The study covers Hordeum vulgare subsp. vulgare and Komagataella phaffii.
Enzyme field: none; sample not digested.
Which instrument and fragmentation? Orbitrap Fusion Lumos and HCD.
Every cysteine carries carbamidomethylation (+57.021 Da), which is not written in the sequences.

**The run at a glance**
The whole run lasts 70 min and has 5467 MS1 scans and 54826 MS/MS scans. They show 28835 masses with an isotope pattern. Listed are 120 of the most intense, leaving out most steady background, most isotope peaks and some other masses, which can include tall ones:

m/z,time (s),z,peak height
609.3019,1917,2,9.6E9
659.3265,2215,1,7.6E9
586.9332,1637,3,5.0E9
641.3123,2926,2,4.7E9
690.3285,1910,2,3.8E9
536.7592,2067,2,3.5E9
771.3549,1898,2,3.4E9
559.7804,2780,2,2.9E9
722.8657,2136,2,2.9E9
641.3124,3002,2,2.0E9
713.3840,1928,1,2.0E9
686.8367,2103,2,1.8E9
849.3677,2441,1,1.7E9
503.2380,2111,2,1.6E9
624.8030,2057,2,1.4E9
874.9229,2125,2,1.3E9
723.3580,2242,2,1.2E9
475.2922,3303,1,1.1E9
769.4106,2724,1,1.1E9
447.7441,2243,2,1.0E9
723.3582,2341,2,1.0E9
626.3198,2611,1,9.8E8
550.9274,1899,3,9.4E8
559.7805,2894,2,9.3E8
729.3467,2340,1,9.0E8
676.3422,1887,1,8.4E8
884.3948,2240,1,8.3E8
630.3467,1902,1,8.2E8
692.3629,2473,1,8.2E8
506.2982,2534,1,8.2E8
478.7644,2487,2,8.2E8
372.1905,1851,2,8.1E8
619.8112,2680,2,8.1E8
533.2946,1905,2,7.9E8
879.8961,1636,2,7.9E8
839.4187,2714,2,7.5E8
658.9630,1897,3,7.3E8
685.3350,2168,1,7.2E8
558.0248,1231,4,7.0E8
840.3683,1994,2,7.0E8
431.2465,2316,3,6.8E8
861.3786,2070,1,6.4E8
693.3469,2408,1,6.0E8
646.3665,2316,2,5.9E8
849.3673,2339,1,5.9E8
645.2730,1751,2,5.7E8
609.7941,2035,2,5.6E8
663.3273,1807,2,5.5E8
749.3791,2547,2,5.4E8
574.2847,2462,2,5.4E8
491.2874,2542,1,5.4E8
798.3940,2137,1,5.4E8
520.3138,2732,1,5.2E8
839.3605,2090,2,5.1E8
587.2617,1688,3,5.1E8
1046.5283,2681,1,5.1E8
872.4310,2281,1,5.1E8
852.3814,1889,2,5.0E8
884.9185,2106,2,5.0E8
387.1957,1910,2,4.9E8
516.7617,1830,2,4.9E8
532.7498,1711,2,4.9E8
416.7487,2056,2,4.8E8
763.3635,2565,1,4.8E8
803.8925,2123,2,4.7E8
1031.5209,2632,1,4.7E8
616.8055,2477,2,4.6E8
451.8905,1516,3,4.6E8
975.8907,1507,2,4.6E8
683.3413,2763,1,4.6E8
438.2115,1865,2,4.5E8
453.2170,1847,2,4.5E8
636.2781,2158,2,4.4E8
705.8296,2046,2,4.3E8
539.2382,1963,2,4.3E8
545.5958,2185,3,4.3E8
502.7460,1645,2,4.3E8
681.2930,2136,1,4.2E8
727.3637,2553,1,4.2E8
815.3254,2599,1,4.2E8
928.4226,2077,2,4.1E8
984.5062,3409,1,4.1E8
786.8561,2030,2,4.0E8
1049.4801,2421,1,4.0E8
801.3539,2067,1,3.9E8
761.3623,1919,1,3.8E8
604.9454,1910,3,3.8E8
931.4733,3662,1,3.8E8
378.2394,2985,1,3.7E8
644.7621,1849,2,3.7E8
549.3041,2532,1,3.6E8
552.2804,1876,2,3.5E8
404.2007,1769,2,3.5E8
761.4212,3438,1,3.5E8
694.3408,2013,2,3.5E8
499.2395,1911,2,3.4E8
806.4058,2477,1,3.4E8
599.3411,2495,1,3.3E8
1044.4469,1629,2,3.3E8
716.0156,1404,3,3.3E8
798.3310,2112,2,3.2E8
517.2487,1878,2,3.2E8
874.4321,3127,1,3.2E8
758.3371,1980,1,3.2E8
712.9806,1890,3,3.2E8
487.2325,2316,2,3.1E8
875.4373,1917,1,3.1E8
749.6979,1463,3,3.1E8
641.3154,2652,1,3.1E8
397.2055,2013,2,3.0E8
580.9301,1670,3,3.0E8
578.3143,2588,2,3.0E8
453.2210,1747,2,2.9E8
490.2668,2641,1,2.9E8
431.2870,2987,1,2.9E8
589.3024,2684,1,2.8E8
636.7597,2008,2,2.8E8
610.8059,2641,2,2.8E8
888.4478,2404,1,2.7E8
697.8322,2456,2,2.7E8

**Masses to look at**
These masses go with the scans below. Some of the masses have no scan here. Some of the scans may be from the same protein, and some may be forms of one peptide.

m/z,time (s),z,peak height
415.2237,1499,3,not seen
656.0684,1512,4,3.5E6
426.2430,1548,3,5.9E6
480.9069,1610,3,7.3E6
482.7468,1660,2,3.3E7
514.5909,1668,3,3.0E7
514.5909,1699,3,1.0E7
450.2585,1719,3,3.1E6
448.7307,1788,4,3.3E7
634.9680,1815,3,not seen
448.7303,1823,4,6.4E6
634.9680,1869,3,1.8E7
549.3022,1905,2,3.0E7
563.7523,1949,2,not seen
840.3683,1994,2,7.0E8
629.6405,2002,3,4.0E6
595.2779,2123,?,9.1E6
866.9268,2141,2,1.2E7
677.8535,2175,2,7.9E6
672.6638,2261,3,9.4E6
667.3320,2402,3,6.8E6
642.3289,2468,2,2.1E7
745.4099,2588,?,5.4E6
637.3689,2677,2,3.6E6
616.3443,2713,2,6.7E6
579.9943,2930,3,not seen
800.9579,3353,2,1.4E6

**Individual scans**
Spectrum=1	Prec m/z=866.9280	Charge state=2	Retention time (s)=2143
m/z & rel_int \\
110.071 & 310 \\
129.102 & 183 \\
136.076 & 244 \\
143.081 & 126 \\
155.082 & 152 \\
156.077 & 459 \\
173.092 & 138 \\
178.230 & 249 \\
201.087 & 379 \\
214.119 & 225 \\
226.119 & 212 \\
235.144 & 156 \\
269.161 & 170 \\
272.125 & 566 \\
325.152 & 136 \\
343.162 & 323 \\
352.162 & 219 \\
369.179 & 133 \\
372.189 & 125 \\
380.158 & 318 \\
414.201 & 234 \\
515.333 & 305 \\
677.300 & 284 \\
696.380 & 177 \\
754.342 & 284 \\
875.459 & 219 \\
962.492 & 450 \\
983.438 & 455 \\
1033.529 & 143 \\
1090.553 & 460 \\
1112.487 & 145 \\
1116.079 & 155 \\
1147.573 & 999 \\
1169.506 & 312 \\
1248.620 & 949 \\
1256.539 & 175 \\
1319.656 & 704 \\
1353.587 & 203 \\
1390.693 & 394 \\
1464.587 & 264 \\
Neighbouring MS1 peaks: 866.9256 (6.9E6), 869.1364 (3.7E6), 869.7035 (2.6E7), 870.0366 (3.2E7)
Peak labels: 143.081 = internal-AA, 173.092 = a2, 201.087 = b2, 214.119 = internal-AAA, 272.125 = b3, 325.152 = b4-18, 343.162 = b4, 414.201 = b5, 515.333 = y4, 875.459 = y8, 962.492 = y9, 1033.529 = y10, 1090.553 = y11, 1147.573 = y12, 1248.620 = y13, 1319.656 = y14, 1390.693 = y15
Best candidate: AEAAAATGGASSTGDVQRL (confidence 0.99)
From: Maltase (F2DV72, Hordeum vulgare)

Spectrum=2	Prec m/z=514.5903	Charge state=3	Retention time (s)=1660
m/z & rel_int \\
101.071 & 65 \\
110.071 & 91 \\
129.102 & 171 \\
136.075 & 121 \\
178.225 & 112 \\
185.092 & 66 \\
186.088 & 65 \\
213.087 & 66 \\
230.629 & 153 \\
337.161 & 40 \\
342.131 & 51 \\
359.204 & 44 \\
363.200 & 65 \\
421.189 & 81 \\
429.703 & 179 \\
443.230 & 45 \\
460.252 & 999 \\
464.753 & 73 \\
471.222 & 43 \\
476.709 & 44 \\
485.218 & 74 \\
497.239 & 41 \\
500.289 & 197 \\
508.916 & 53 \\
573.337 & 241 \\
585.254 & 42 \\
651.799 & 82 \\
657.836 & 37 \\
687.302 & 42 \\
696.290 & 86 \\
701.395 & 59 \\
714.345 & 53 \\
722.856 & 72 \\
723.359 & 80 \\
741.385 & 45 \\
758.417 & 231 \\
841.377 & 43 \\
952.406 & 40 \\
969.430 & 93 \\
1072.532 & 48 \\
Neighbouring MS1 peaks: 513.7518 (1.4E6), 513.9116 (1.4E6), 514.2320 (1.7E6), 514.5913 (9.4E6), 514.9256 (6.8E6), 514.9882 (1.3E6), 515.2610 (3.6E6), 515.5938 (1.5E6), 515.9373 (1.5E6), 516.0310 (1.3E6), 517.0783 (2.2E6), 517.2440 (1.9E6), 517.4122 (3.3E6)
Peak labels: 101.071 = Q immonium, 185.092 = a2, 186.088 = internal-QG, 213.087 = b2, 230.629 = y4^2, 342.131 = b3, 363.200 = y3, 421.189 = b8^2, 443.230 = y4-17, 460.252 = y4, 476.709 = b9-17^2, 485.218 = b9^2, 508.916 = precursor-17^3, 573.337 = y5, 585.254 = b5, 701.395 = y6, 714.345 = y13-17^2, 722.856 = y13^2, 723.359 = y13^2 M+1, 741.385 = y7-17, 758.417 = y7, 841.377 = b8, 952.406 = b9-17, 969.430 = b9, 1072.532 = y10
Best candidate: PDEKDAQGQLPSRT (confidence 0.99)
From: Peroxiredoxin (LOC123425099, A0A8I6WHE5, Hordeum vulgare)

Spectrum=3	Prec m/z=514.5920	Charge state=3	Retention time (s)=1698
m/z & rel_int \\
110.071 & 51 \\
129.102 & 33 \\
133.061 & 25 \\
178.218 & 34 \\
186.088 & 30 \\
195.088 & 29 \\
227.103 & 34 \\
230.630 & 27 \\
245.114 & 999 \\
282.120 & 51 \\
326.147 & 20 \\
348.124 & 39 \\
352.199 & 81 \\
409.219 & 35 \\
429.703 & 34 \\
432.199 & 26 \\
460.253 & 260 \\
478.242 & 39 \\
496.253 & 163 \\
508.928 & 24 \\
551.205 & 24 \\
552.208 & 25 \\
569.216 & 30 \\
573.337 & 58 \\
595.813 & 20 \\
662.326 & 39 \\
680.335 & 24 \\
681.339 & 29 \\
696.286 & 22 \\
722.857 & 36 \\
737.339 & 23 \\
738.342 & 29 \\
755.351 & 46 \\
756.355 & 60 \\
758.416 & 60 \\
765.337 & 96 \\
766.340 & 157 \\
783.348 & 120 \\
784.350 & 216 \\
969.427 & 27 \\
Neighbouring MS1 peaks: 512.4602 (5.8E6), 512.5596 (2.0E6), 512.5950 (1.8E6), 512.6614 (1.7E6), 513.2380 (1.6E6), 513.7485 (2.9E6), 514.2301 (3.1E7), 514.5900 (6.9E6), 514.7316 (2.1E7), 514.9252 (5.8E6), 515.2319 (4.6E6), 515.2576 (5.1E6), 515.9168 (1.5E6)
Same precursor as scan 2. Shared peaks include scan 2's b9, y4, y4^2, y5, y7 and y13^2.
Peak labels: 227.103 = b4-17^2, 230.630 = y4^2, 460.253 = y4, 573.337 = y5, 722.857 = y13^2, 756.355 = a7, 758.416 = y7, 766.340 = b7-18, 784.350 = b7, 969.427 = b9
Best candidate: PDEKDAQGQLPSRT (confidence 0.90)
From: Peroxiredoxin (LOC123425099, A0A8I6WHE5, Hordeum vulgare)

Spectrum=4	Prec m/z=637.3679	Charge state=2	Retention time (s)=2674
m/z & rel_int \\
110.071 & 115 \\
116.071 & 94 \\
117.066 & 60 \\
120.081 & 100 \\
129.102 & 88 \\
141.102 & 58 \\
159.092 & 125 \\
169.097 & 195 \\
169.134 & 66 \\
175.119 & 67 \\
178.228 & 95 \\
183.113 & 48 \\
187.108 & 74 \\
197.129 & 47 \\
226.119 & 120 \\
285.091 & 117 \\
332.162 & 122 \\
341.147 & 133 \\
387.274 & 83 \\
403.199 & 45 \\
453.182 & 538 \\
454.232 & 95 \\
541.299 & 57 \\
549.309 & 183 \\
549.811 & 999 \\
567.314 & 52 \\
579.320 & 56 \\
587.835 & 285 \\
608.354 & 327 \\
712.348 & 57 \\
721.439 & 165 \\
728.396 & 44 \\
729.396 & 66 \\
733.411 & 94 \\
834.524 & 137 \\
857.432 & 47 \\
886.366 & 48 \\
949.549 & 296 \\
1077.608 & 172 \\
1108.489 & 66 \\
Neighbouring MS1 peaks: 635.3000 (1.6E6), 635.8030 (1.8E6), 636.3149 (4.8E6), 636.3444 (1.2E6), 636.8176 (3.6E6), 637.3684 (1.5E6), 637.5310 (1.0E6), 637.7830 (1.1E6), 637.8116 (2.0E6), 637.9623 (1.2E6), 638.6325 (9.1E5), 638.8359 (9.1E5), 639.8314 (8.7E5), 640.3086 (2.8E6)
Peak labels: 169.097 = y2-18, 169.134 = a2, 187.108 = y2, 197.129 = b2, 341.147 = internal-PQD, 454.232 = internal-PQDI, 567.314 = internal-PQDII, 579.320 = y11-17^2, 587.835 = y11^2, 608.354 = y6, 721.439 = y7, 834.524 = y8, 949.549 = y9, 1077.608 = y10
Best candidate: VPQDIIPRPAPA (confidence 0.99)
From: Maltase (F2DV72, Hordeum vulgare)

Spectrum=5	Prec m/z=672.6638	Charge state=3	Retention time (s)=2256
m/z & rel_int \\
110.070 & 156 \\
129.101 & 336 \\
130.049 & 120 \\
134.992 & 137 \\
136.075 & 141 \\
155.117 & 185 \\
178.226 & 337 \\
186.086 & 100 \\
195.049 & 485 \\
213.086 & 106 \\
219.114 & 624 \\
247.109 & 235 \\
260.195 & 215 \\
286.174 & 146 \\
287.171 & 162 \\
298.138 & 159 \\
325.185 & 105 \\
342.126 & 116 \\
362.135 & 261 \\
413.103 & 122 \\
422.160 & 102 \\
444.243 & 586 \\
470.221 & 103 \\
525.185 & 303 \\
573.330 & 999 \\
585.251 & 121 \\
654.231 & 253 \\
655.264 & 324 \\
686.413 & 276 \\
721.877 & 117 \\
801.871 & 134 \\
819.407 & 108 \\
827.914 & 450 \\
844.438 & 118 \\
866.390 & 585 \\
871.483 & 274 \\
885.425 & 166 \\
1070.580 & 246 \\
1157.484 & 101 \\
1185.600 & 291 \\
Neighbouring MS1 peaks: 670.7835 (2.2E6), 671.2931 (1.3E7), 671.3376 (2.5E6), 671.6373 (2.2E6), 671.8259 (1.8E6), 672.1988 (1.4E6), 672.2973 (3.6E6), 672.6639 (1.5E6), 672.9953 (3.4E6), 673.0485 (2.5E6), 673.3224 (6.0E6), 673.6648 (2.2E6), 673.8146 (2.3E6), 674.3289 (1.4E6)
Peak labels: 186.086 = internal-QG, 213.086 = internal-DP, 219.114 = a2, 247.109 = b2, 287.171 = y5^2, 298.138 = b3-64, 342.126 = internal-PDE, 362.135 = b3, 470.221 = internal-PDEK, 573.330 = y5, 686.413 = y6, 721.877 = y13^2, 819.407 = y15-17^2, 827.914 = y15^2, 871.483 = y8, 885.425 = y16^2, 1070.580 = y10, 1185.600 = y11
Best candidate: M[+15.9949]VDPDEKDAQGQLPSRTL (confidence 0.90)
From: Peroxiredoxin (LOC123425099, A0A8I6WHE5, Hordeum vulgare)

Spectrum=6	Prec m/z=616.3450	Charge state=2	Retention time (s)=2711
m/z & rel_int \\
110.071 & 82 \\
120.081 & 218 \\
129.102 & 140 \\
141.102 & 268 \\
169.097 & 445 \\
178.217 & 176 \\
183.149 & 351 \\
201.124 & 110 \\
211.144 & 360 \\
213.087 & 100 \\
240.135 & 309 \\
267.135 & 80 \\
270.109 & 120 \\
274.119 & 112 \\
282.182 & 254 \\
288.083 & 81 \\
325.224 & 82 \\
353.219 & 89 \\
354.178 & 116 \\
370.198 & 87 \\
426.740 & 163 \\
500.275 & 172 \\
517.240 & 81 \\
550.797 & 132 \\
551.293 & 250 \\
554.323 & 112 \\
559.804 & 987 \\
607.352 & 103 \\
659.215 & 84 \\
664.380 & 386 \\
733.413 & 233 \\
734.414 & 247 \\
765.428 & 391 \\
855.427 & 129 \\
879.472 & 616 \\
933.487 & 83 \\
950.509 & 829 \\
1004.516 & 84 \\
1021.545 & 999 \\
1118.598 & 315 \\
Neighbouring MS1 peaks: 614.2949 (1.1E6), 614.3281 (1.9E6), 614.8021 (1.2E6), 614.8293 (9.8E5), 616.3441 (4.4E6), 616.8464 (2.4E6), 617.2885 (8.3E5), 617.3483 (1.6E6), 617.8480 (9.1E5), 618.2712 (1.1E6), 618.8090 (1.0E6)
Peak labels: 120.081 = F immonium, 141.102 = internal-PA-28, 169.097 = internal-PA, 183.149 = a2, 211.144 = b2, 240.135 = internal-PAA, 267.135 = y2, 282.182 = b3, 325.224 = a4, 353.219 = b4, 354.178 = internal-PAAN, 426.740 = b9^2, 550.797 = y11-18^2, 559.804 = y11^2, 664.380 = y6, 765.428 = y7, 879.472 = y8, 933.487 = y9-17, 950.509 = y9, 1004.516 = y10-17, 1021.545 = y10, 1118.598 = y11
Best candidate: LPAANTGARIFT (confidence 0.99)
From: Predicted protein (LOC123398832, F2DJC5, Hordeum vulgare)

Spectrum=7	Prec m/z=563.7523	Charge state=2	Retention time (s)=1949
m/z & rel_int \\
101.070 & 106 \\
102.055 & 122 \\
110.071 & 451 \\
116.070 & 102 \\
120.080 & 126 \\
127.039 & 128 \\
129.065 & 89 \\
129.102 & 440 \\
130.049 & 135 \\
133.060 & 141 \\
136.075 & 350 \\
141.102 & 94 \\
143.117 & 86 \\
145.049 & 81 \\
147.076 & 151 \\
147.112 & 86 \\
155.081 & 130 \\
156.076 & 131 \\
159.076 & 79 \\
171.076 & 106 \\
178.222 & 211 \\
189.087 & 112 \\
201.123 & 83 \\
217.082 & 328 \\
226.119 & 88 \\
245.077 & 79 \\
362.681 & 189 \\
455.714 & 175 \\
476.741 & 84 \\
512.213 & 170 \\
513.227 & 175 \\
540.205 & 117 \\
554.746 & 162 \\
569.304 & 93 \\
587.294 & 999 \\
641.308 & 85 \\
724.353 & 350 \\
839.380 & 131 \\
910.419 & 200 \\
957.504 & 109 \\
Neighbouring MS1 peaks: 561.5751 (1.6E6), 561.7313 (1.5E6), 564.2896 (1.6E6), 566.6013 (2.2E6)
Peak labels: 102.055 = E immonium, 110.071 = H immonium, 130.049 = y1-18, 189.087 = a2, 217.082 = b2, 362.681 = y5^2, 455.714 = y7^2, 512.213 = a5, 513.227 = y8^2, 540.205 = b5, 554.746 = precursor-18^2, 587.294 = y4, 724.353 = y5, 839.380 = y6, 910.419 = y7
Best candidate: TDADHPRWE (confidence 0.95)
From: Maltase (F2DV72, Hordeum vulgare)

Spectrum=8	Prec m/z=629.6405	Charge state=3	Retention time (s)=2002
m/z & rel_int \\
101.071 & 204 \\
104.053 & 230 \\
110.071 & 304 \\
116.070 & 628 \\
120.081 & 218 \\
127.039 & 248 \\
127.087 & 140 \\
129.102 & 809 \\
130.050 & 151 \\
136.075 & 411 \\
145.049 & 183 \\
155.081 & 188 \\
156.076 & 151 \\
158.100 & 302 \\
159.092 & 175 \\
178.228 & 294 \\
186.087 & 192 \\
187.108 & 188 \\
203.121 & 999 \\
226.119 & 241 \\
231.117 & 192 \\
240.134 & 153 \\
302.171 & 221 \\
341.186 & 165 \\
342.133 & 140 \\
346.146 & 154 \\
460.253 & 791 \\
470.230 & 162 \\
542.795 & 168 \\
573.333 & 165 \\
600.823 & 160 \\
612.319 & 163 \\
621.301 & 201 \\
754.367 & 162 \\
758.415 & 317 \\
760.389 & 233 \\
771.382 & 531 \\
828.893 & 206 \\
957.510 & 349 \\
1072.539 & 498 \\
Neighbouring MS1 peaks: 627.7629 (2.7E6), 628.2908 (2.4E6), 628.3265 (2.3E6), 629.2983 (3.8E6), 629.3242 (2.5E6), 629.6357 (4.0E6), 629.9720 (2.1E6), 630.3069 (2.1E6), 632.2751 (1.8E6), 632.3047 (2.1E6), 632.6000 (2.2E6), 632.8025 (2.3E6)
Against scan 3, this peptide measures about 345.15 Da heavier. Recurring here: scan 3's y4, y5 and y7.
Peak labels: 101.071 = Q immonium, 104.053 = M immonium, 186.087 = internal-QG, 203.121 = a2, 231.117 = b2, 342.133 = internal-PDE, 346.146 = b3, 460.253 = y4, 573.333 = y5, 600.823 = y11^2, 758.415 = y7, 771.382 = y14^2, 828.893 = y15^2, 957.510 = y9, 1072.539 = y10
Best candidate: MVDPDEKDAQGQLPSRT (confidence 0.90)
From: Peroxiredoxin (LOC123425099, A0A8I6WHE5, Hordeum vulgare)

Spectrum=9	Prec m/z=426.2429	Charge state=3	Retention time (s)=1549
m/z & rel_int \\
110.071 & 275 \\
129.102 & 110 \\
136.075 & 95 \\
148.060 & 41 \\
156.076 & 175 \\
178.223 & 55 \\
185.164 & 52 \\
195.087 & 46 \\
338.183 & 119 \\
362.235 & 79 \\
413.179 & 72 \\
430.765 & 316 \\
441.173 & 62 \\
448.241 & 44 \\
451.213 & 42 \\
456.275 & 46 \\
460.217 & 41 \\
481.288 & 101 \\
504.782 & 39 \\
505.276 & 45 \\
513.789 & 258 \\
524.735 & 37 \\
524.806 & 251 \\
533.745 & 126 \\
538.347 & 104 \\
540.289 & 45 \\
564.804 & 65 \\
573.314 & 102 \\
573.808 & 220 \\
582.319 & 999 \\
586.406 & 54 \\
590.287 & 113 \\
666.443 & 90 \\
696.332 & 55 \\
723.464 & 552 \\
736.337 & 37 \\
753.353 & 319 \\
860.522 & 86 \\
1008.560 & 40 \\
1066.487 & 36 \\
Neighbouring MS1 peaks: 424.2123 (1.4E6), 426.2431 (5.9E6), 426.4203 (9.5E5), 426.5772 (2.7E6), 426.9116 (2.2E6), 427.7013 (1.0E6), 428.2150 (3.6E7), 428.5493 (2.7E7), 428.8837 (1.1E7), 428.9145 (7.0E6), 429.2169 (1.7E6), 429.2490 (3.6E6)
Peak labels: 110.071 = H immonium, 156.076 = y1, 195.087 = internal-HG, 362.235 = y6^2, 430.765 = y7^2, 441.173 = internal-DSTH, 481.288 = y8^2, 504.782 = b9^2, 524.806 = y9^2, 538.347 = y4, 573.314 = y10-18^2, 573.808 = y10-17^2, 582.319 = y10^2, 666.443 = y5, 723.464 = y6, 860.522 = y7, 1008.560 = b9
Best candidate: LDSTHGKIRIH (confidence 0.99)
From: Peroxiredoxin (LOC123425099, A0A8I6WHE5, Hordeum vulgare)

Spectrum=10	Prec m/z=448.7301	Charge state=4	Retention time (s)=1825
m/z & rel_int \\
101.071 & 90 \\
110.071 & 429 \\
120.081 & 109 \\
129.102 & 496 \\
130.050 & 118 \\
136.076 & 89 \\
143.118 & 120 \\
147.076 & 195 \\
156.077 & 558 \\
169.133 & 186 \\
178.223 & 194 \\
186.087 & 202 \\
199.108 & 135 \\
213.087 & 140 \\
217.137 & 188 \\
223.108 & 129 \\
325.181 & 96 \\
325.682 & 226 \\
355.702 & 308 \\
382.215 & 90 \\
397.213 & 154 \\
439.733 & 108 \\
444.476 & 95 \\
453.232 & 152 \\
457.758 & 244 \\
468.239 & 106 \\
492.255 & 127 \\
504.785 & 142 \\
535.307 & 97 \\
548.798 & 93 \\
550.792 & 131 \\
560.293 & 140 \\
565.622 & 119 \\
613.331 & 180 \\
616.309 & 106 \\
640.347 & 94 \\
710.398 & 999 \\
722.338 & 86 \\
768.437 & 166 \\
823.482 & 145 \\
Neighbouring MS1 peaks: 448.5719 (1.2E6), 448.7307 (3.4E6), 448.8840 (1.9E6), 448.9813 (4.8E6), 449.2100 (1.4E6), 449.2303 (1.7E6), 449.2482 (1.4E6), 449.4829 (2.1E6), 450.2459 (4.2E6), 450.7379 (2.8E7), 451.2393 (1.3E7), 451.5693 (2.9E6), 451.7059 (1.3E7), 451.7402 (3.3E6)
Compared with scan 3, the neutral mass is about 250.14 Da heavier. Moved by the same mass, divided by the ion's charge: scan 3's y4 to 710.398 (y6 here), y4^2 to 355.702 (y6^2 here), y5 to 823.482 (y7 here).
Peak labels: 101.071 = Q immonium, 110.071 = H immonium, 156.077 = y1, 186.087 = internal-QG, 213.087 = b2, 355.702 = y6^2, 444.476 = precursor-17^4, 504.785 = y9^2, 565.622 = y15^3, 710.398 = y6, 823.482 = y7
Best candidate: PDEKDAQGQLPSRTLH (confidence 0.90)
From: Peroxiredoxin (LOC123425099, A0A8I6WHE5, Hordeum vulgare)

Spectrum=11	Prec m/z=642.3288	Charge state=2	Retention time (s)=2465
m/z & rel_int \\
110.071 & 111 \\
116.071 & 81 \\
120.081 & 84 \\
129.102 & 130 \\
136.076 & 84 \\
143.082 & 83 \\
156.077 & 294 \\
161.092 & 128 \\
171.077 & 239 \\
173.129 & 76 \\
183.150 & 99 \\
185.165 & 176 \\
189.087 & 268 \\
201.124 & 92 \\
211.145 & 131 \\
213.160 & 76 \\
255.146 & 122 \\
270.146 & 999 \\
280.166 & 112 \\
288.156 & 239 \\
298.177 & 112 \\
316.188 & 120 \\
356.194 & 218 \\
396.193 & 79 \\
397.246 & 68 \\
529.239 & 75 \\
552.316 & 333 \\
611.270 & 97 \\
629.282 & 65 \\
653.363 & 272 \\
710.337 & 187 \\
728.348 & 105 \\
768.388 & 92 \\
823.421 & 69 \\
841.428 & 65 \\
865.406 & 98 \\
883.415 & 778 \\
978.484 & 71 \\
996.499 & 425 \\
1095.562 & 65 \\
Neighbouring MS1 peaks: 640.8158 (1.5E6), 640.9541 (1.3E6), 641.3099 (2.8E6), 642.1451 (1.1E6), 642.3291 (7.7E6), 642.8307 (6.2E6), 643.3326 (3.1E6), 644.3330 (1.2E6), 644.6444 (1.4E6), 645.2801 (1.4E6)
Peak labels: 110.071 = H immonium, 156.077 = y1, 161.092 = a2, 171.077 = b2-18, 173.129 = internal-TV-28, 185.165 = internal-VL-28, 189.087 = b2, 201.124 = internal-TV, 213.160 = internal-VL, 255.146 = y2, 270.146 = b3-18, 280.166 = internal-TPV-18, 288.156 = b3, 298.177 = internal-TPV, 356.194 = y3, 397.246 = internal-PVTV, 552.316 = y5, 653.363 = y6, 768.388 = y7, 865.406 = y8-18, 883.415 = y8, 978.484 = y9-18, 996.499 = y9, 1095.562 = y10
Best candidate: STVLDDTPVTVH (confidence 0.99)
From: FAS1 domain-containing protein (LOC123427450, A0A8I6WGX2, Hordeum vulgare)

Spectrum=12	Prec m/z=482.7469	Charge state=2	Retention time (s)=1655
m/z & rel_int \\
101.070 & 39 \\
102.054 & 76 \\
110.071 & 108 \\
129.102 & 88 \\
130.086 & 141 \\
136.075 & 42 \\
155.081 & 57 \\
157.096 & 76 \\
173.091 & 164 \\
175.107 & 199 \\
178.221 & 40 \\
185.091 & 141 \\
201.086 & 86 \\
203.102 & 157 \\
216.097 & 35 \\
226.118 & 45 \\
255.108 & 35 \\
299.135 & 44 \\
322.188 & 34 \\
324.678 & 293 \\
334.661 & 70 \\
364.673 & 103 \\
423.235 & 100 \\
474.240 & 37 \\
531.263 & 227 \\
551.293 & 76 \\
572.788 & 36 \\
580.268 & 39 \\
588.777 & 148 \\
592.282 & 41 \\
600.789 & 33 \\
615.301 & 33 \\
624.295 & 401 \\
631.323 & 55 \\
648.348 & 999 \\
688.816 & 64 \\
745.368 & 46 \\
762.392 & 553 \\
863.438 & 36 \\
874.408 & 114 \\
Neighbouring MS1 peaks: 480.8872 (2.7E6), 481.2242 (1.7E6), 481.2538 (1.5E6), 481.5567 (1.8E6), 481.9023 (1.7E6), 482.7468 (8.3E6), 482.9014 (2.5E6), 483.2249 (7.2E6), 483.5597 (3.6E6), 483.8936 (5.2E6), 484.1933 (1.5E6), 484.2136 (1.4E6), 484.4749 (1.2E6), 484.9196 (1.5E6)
Peak labels: 101.070 = Q immonium, 175.107 = a2, 185.091 = b2-18, 203.102 = b2, 216.097 = internal-TN, 226.118 = internal-PQ, 299.135 = b3-18, 322.188 = y2, 324.678 = y5^2, 423.235 = y3, 551.293 = y4, 631.323 = y5-17, 648.348 = y5, 745.368 = y6-17, 762.392 = y6, 863.438 = y7
Best candidate: TTNPQTFR (confidence 0.98)
From: Bowman-Birk serine protease inhibitors family domain-containing protein (LOC123412986, A0A8I6WDM0, Hordeum vulgare)

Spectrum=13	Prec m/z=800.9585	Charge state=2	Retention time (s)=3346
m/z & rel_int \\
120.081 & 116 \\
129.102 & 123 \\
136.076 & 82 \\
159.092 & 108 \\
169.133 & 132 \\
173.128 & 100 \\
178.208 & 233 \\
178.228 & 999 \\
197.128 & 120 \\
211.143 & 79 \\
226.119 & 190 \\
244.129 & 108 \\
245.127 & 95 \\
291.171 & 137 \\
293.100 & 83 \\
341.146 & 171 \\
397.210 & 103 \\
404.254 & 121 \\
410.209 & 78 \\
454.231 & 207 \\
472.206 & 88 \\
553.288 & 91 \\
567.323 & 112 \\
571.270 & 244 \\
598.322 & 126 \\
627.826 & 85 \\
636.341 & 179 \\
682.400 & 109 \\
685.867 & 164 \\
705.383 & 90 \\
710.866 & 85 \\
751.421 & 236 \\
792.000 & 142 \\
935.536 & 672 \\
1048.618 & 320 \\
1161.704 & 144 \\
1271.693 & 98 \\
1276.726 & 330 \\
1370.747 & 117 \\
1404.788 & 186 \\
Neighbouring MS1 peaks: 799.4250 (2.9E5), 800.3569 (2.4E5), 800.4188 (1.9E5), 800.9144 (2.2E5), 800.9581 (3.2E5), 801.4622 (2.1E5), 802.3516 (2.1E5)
Against scan 4, the neutral mass is about 327.18 Da heavier. The peaks in common include scan 4's b2. Shifted by that mass: scan 4's y6 to 935.536 (y9 here), y7 to 1048.618 (y10 here), y8 to 1161.704 (y11 here), y9 to 1276.726 (y12 here), y10 to 1404.788 (y13 here).
Peak labels: 169.133 = a2, 197.128 = b2, 341.146 = internal-PQD, 454.231 = internal-PQDI, 567.323 = y6-18, 685.867 = b13^2, 751.421 = y14^2, 935.536 = y9, 1048.618 = y10, 1161.704 = y11, 1276.726 = y12, 1370.747 = b13, 1404.788 = y13
Best candidate: VPQDIIPRPAPADVL (confidence 0.99)
From: Maltase (F2DV72, Hordeum vulgare)

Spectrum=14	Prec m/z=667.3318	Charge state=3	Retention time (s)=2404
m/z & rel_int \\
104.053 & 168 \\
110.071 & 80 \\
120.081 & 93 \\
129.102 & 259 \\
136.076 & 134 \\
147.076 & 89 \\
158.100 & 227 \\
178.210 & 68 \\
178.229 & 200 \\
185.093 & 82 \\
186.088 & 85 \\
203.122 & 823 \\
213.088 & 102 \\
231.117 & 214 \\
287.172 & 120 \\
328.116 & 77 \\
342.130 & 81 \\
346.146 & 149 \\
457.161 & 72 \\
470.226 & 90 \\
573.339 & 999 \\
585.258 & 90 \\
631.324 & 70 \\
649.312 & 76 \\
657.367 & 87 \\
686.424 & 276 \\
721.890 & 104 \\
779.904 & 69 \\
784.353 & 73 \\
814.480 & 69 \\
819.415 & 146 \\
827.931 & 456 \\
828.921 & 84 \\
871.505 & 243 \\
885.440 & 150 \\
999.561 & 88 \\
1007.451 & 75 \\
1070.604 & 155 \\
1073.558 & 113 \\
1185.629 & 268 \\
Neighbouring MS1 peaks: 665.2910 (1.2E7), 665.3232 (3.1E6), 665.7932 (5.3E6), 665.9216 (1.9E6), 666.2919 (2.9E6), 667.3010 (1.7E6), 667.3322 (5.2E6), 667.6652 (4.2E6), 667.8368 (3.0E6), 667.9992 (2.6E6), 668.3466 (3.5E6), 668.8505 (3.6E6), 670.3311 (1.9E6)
Relative to scan 5, this peptide measures about 16.00 Da lighter. Recurring here: scan 5's y5, y5^2, y6, y13^2, y15^2 and y16^2. Moved by the same mass: that scan's b2 to 231.117, b3 to 346.146.
Peak labels: 104.053 = M immonium, 185.093 = internal-PS, 186.088 = internal-QG, 203.122 = a2, 213.088 = internal-DP, 231.117 = b2, 287.172 = y5^2, 328.116 = internal-DPD, 342.130 = internal-PDE, 346.146 = b3, 457.161 = internal-DPDE, 470.226 = internal-PDEK, 573.339 = y5, 585.258 = internal-PDEKD, 657.367 = y12^2, 686.424 = y6, 721.890 = y13^2, 814.480 = y7, 819.415 = y15-17^2, 827.931 = y15^2, 871.505 = y8, 885.440 = y16^2, 999.561 = y9, 1070.604 = y10, 1185.629 = y11
Best candidate: MVDPDEKDAQGQLPSRTL (confidence 0.99)
From: Peroxiredoxin (LOC123425099, A0A8I6WHE5, Hordeum vulgare)

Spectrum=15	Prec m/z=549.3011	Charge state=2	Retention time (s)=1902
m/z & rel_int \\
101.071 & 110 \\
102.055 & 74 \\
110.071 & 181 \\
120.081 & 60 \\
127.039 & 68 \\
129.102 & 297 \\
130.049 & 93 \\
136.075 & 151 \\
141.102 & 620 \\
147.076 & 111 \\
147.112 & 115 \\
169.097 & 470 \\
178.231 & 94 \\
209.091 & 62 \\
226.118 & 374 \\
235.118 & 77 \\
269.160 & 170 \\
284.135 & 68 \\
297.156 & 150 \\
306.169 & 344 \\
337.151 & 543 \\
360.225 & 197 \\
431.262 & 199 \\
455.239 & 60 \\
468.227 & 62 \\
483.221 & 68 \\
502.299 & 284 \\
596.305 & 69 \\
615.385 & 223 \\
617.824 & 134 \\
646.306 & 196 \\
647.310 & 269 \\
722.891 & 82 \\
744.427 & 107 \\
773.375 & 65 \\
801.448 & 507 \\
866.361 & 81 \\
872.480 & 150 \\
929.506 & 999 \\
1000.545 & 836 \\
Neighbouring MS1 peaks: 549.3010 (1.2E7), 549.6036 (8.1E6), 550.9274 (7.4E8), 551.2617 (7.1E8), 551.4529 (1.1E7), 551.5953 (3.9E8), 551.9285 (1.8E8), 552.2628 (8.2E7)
Peak labels: 102.055 = E immonium, 129.102 = y1-18, 141.102 = a2, 147.112 = y1, 169.097 = b2, 226.118 = b3, 269.160 = a4, 297.156 = b4, 360.225 = y4, 431.262 = y5, 483.221 = b6, 502.299 = y6, 596.305 = b7, 615.385 = y7, 744.427 = y8, 801.448 = y9, 872.480 = y10, 929.506 = y11, 1000.545 = y12
Best candidate: PAGAGEIAAGGVK (confidence 0.99)
From: Predicted protein (F2DRN8, Hordeum vulgare)

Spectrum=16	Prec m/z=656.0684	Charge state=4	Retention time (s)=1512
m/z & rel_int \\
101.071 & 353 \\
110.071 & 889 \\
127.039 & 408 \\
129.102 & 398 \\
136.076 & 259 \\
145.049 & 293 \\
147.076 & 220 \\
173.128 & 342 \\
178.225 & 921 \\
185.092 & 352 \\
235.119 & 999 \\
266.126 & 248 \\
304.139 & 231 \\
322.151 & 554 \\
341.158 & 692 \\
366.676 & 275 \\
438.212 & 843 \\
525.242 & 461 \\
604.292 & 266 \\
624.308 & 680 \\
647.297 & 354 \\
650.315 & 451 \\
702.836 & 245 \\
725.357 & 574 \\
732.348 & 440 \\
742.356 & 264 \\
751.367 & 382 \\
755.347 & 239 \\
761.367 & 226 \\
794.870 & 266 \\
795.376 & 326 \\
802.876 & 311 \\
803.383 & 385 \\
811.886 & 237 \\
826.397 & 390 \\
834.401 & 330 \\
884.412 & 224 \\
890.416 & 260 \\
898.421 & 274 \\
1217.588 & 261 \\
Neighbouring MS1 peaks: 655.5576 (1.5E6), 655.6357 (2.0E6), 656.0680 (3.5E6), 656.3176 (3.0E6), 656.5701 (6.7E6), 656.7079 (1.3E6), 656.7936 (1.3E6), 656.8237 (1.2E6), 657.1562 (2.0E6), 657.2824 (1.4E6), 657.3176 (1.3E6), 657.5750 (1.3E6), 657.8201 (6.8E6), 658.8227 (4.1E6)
Peak labels: none
Best candidate: no confident match

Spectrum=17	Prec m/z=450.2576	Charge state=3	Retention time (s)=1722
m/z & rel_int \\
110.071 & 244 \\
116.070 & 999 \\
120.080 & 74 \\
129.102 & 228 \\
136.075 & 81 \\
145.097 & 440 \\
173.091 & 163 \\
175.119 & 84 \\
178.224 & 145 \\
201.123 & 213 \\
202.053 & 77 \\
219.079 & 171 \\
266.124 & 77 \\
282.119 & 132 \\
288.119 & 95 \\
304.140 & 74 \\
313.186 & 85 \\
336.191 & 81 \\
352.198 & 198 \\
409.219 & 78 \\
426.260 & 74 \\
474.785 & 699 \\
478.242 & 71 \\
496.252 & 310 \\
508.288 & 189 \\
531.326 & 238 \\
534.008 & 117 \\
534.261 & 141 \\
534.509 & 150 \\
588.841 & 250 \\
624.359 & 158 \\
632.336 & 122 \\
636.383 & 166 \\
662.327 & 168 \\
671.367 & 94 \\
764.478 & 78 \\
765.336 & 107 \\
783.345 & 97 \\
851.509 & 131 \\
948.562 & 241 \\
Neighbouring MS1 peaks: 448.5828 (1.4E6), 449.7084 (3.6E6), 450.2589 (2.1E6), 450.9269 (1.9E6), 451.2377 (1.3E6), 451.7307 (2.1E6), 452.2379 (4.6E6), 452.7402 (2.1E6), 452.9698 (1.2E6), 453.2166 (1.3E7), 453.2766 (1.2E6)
Peak labels: 136.075 = Y immonium, 145.097 = a2, 173.091 = b2, 175.119 = y1, 288.119 = b3, 313.186 = internal-PSK, 426.260 = y7^2, 474.785 = y8^2, 508.288 = y4, 531.326 = y9^2, 588.841 = y10^2, 624.359 = y11^2, 636.383 = y5, 764.478 = y6, 851.509 = y7, 948.562 = y8
Best candidate: TADLPSKKGYLR (confidence 0.99)
From: Peroxiredoxin (LOC123425099, A0A8I6WHE5, Hordeum vulgare)

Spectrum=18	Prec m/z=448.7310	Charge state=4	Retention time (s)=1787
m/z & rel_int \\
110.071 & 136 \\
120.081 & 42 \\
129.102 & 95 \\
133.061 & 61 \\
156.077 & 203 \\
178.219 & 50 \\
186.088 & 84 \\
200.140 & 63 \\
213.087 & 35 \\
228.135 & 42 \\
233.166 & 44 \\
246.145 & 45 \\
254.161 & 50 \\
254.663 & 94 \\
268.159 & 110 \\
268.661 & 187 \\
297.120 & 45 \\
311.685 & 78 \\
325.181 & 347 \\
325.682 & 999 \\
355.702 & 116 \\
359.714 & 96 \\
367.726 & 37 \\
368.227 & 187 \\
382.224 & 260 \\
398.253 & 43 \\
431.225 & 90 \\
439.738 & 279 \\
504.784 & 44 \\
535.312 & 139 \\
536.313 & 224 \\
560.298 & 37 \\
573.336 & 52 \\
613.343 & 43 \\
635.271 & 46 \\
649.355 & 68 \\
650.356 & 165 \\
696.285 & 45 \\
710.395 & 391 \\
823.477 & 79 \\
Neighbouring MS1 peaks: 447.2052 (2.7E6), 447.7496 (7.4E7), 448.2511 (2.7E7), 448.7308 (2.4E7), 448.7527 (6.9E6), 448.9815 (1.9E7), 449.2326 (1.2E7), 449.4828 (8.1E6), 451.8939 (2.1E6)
The same precursor as scan 10. The peaks in common include that scan's b2, y1, y6, y6^2, y7 and y9^2.
Peak labels: 110.071 = H immonium, 156.077 = y1, 213.087 = b2, 355.702 = y6^2, 504.784 = y9^2, 560.298 = y10-17^2, 613.343 = y5, 710.395 = y6, 823.477 = y7
Best candidate: PDEKDAQGQLPSRTLH (confidence 0.90)
From: Peroxiredoxin (LOC123425099, A0A8I6WHE5, Hordeum vulgare)

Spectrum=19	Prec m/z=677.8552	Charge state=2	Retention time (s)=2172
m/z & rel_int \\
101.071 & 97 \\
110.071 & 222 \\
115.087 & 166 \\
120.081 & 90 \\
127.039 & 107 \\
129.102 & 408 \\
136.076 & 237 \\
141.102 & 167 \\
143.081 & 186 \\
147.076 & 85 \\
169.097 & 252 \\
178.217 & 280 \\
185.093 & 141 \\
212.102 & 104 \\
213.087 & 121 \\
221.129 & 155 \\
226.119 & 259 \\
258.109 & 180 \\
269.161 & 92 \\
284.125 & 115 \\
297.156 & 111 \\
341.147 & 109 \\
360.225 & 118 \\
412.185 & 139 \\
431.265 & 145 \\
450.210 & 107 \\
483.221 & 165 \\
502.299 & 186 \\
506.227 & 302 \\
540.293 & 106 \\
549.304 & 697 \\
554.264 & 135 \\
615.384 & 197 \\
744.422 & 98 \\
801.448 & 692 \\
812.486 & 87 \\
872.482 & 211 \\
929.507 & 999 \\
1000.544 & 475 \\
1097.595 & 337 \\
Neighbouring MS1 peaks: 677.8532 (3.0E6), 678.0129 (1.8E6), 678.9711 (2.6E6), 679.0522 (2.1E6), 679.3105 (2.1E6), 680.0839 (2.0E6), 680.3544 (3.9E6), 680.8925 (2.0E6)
Against scan 15, the neutral mass is about 257.11 Da heavier. The peaks in common include scan 15's y5, y6, y7, y8, y9, y10, y11 and y12. Shifted by that mass: scan 15's b3 to 483.221 (b6 here).
Peak labels: 115.087 = a2, 129.102 = y1-18, 141.102 = internal-PA-28, 143.081 = b2, 169.097 = internal-PA, 185.093 = internal-DP-28, 213.087 = internal-DP, 226.119 = internal-PAG, 258.109 = b3, 284.125 = internal-ADP, 297.156 = internal-PAGA, 341.147 = internal-DPAG, 360.225 = y4, 431.265 = y5, 483.221 = b6, 502.299 = y6, 540.293 = y13-18^2, 549.304 = y13^2, 615.384 = y7, 744.422 = y8, 801.448 = y9, 872.482 = y10, 929.507 = y11, 1000.544 = y12, 1097.595 = y13
Best candidate: AADPAGAGEIAAGGVK (confidence 0.99)
From: Predicted protein (F2DRN8, Hordeum vulgare)

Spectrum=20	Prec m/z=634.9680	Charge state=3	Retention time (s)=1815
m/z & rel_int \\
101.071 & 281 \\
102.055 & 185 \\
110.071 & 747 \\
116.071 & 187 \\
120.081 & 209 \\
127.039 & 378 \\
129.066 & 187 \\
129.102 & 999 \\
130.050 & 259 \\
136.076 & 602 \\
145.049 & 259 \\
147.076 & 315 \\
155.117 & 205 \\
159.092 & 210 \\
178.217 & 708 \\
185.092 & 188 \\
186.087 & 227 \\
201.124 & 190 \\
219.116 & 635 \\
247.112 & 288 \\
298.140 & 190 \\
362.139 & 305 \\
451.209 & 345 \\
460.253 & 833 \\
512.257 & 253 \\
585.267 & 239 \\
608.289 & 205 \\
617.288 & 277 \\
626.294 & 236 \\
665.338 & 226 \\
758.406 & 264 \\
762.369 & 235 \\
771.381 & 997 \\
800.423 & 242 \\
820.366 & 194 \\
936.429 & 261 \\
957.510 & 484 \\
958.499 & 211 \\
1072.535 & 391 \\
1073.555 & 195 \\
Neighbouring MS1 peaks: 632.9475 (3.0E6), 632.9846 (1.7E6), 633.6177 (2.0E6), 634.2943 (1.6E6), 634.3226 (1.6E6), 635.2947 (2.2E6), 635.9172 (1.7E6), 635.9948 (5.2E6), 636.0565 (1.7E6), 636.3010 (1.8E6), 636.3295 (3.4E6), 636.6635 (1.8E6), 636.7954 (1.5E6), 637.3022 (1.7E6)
Relative to scan 8, the neutral mass is about 15.98 Da heavier. Recurring here: scan 8's y4, y7, y9, y10 and y14^2.
Peak labels: 101.071 = Q immonium, 102.055 = y1-18, 219.116 = a2, 247.112 = b2, 298.140 = b3-64, 362.139 = b3, 460.253 = y4, 665.338 = y12^2, 758.406 = y7, 762.369 = y14-18^2, 771.381 = y14^2, 820.366 = y15-17^2, 957.510 = y9, 1072.535 = y10
Best candidate: M[+15.9949]VDPDEKDAQGQLPSRT (confidence 0.90)
From: Peroxiredoxin (LOC123425099, A0A8I6WHE5, Hordeum vulgare)

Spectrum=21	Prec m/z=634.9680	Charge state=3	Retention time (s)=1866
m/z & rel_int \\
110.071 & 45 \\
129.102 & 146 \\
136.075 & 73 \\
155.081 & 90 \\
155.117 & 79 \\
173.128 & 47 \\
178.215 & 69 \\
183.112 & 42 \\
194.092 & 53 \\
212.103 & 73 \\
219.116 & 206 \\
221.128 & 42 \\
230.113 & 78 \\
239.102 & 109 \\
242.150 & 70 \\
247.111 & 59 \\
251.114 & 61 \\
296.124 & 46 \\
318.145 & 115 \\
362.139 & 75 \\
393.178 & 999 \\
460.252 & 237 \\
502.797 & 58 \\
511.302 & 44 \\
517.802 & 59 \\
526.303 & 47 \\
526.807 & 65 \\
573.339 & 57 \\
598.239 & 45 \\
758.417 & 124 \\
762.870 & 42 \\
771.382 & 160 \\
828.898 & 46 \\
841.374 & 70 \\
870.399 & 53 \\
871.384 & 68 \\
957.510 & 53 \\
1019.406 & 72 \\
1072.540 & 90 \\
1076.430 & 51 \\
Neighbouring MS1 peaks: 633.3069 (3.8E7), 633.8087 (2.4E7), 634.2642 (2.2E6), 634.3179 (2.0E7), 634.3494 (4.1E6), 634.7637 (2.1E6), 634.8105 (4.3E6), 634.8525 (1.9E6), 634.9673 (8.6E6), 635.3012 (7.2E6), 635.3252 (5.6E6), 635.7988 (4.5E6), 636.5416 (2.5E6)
Same precursor as scan 20. Recurring here: that scan's b2, b3, y4, y7, y9, y10 and y14^2.
Peak labels: 183.112 = b2-64, 219.116 = a2, 247.111 = b2, 362.139 = b3, 460.252 = y4, 573.339 = y5, 758.417 = y7, 762.870 = y14-17^2, 771.382 = y14^2, 828.898 = y15^2, 957.510 = y9, 1072.540 = y10
Best candidate: M[+15.9949]VDPDEKDAQGQLPSRT (confidence 0.90)
From: Peroxiredoxin (LOC123425099, A0A8I6WHE5, Hordeum vulgare)

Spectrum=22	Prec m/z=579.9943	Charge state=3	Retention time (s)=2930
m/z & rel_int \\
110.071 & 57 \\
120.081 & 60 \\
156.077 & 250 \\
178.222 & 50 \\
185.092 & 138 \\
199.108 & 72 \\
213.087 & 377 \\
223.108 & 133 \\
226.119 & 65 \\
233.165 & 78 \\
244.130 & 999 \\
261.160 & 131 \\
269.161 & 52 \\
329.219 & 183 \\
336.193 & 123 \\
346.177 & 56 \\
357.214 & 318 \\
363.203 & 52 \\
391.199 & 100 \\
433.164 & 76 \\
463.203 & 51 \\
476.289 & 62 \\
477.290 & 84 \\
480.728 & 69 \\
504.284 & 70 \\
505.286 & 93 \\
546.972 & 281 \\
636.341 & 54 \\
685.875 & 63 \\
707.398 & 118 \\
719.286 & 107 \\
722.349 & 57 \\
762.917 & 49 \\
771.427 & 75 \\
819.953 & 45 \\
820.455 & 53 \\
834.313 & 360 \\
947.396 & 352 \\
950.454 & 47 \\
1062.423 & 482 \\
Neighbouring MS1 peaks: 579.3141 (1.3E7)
Peak labels: 110.071 = H immonium, 156.077 = y1, 269.161 = y2, 546.972 = y15^3, 685.875 = b13^2, 707.398 = y13^2, 762.917 = y14-17^2, 771.427 = y14^2, 819.953 = y15^2, 820.455 = y15^2 M+1
Best candidate: VPQDIIPRPAPADVLH (confidence 0.90)
From: Maltase (F2DV72, Hordeum vulgare)

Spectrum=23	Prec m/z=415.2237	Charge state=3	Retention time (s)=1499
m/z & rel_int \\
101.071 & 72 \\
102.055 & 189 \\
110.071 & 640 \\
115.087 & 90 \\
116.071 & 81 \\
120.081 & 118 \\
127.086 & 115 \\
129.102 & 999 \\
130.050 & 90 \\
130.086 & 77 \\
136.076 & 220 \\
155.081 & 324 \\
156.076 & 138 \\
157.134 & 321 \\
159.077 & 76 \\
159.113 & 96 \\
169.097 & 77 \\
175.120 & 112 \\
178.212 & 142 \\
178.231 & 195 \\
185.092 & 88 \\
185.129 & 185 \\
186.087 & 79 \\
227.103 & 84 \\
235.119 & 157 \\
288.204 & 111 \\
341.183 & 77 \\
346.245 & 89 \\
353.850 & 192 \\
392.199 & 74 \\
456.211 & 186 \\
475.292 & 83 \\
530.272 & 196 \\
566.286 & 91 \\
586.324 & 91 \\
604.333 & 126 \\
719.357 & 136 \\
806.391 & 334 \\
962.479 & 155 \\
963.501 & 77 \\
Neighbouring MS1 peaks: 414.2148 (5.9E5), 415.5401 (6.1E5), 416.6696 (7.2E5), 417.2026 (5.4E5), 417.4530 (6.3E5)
Peak labels: 102.055 = E immonium, 129.102 = y1-18, 130.086 = y1-17, 157.134 = a2, 185.129 = b2, 341.183 = internal-PGVS, 346.245 = y3, 353.850 = y10^3, 456.211 = internal-PGVSD, 475.292 = y4, 530.272 = y10^2, 586.324 = y5-18, 604.333 = y5, 719.357 = y6, 806.391 = y7, 962.479 = y9
Best candidate: IAPGVSDEEAKK (confidence 0.99)
From: Peroxiredoxin (LOC123425099, A0A8I6WHE5, Hordeum vulgare)

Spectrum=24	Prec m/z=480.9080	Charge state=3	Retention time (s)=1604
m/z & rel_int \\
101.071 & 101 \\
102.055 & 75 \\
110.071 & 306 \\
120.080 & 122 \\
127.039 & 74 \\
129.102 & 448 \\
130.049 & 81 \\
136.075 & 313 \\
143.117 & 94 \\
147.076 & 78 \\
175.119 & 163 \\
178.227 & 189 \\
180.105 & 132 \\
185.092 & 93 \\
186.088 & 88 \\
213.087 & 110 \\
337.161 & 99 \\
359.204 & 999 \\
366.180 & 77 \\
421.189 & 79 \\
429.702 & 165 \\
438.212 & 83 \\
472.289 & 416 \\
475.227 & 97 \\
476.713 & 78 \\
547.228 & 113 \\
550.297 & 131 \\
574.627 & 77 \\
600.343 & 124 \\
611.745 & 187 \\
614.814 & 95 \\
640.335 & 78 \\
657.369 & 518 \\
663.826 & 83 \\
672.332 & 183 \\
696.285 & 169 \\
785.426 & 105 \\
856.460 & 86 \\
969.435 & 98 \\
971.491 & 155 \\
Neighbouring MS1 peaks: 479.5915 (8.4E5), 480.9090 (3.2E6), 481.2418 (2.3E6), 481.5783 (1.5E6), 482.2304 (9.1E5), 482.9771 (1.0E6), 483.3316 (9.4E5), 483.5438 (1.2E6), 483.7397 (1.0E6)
Against scan 2, this peptide measures about 101.05 Da lighter. Recurring here: scan 2's b2, b8^2 and b9. Moved by the same mass, divided by the ion's charge: scan 2's y4 to 359.204 (y3 here), y4^2 to 180.105 (y3^2 here), y5 to 472.289 (y4 here), y6 to 600.343 (y5 here), y7 to 657.369 (y6 here).
Peak labels: 101.071 = Q immonium, 102.055 = E immonium, 175.119 = y1, 180.105 = y3^2, 185.092 = a2, 186.088 = internal-QG, 213.087 = b2, 359.204 = y3, 421.189 = b8^2, 472.289 = y4, 475.227 = precursor-17^3, 550.297 = y10^2, 600.343 = y5, 614.814 = y11^2, 640.335 = y6-17, 657.369 = y6, 663.826 = y12-17^2, 672.332 = y12^2, 785.426 = y7, 856.460 = y8, 969.435 = b9, 971.491 = y9
Best candidate: PDEKDAQGQLPSR (confidence 0.99)
From: Peroxiredoxin (LOC123425099, A0A8I6WHE5, Hordeum vulgare)

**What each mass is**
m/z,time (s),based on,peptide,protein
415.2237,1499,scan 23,IAPGVSDEEAKK,Peroxiredoxin (A0A8I6WHE5)
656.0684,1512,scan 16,unlabelled,-
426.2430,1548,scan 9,LDSTHGKIRIH,Peroxiredoxin (A0A8I6WHE5)
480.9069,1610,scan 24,PDEKDAQGQLPSR,Peroxiredoxin (A0A8I6WHE5)
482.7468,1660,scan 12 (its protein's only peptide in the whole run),TTNPQTFR,Bowman-Birk serine protease inhibitors family domain-containing protein (A0A8I6WDM0) (rests on one peptide)
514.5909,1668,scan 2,PDEKDAQGQLPSRT,Peroxiredoxin (A0A8I6WHE5)
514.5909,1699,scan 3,PDEKDAQGQLPSRT,Peroxiredoxin (A0A8I6WHE5)
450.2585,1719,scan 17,TADLPSKKGYLR,Peroxiredoxin (A0A8I6WHE5)
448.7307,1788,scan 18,PDEKDAQGQLPSRTLH,Peroxiredoxin (A0A8I6WHE5)
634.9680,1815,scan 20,M[+15.9949]VDPDEKDAQGQLPSRT,Peroxiredoxin (A0A8I6WHE5)
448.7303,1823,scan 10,PDEKDAQGQLPSRTLH,Peroxiredoxin (A0A8I6WHE5)
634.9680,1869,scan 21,M[+15.9949]VDPDEKDAQGQLPSRT,Peroxiredoxin (A0A8I6WHE5)
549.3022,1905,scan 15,PAGAGEIAAGGVK,Predicted protein (F2DRN8)
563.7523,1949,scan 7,TDADHPRWE,Maltase (F2DV72)
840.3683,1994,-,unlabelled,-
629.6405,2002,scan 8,MVDPDEKDAQGQLPSRT,Peroxiredoxin (A0A8I6WHE5)
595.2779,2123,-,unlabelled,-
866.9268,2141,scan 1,AEAAAATGGASSTGDVQRL,Maltase (F2DV72)
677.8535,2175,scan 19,AADPAGAGEIAAGGVK,Predicted protein (F2DRN8)
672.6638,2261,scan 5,M[+15.9949]VDPDEKDAQGQLPSRTL,Peroxiredoxin (A0A8I6WHE5)
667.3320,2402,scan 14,MVDPDEKDAQGQLPSRTL,Peroxiredoxin (A0A8I6WHE5)
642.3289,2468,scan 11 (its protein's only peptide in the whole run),STVLDDTPVTVH,FAS1 domain-containing protein (A0A8I6WGX2) (rests on one peptide)
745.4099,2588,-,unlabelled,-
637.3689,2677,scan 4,VPQDIIPRPAPA,Maltase (F2DV72)
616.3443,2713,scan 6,LPAANTGARIFT,Predicted protein (F2DJC5)
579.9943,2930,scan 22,VPQDIIPRPAPADVLH,Maltase (F2DV72)
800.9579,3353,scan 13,VPQDIIPRPAPADVL,Maltase (F2DV72)

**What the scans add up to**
- Scans 1, 4, 7, 13 and 22: 5 peptides of Maltase (F2DV72, Hordeum vulgare). These scans cover residues 103-121 and 138-162 of its 932 residues.
- Scans 2, 3, 5, 8, 9, 10, 14, 17, 18, 20, 21, 23 and 24: 8 peptides of Peroxiredoxin (LOC123425099, A0A8I6WHE5, Hordeum vulgare). These scans cover residues 15-25, 112-130, 184-195 and 203-214 of its 218 residues.
- Scans 15 and 19: 2 peptides of Predicted protein (F2DRN8, Hordeum vulgare). These scans cover residues 29-44 of its 454 residues.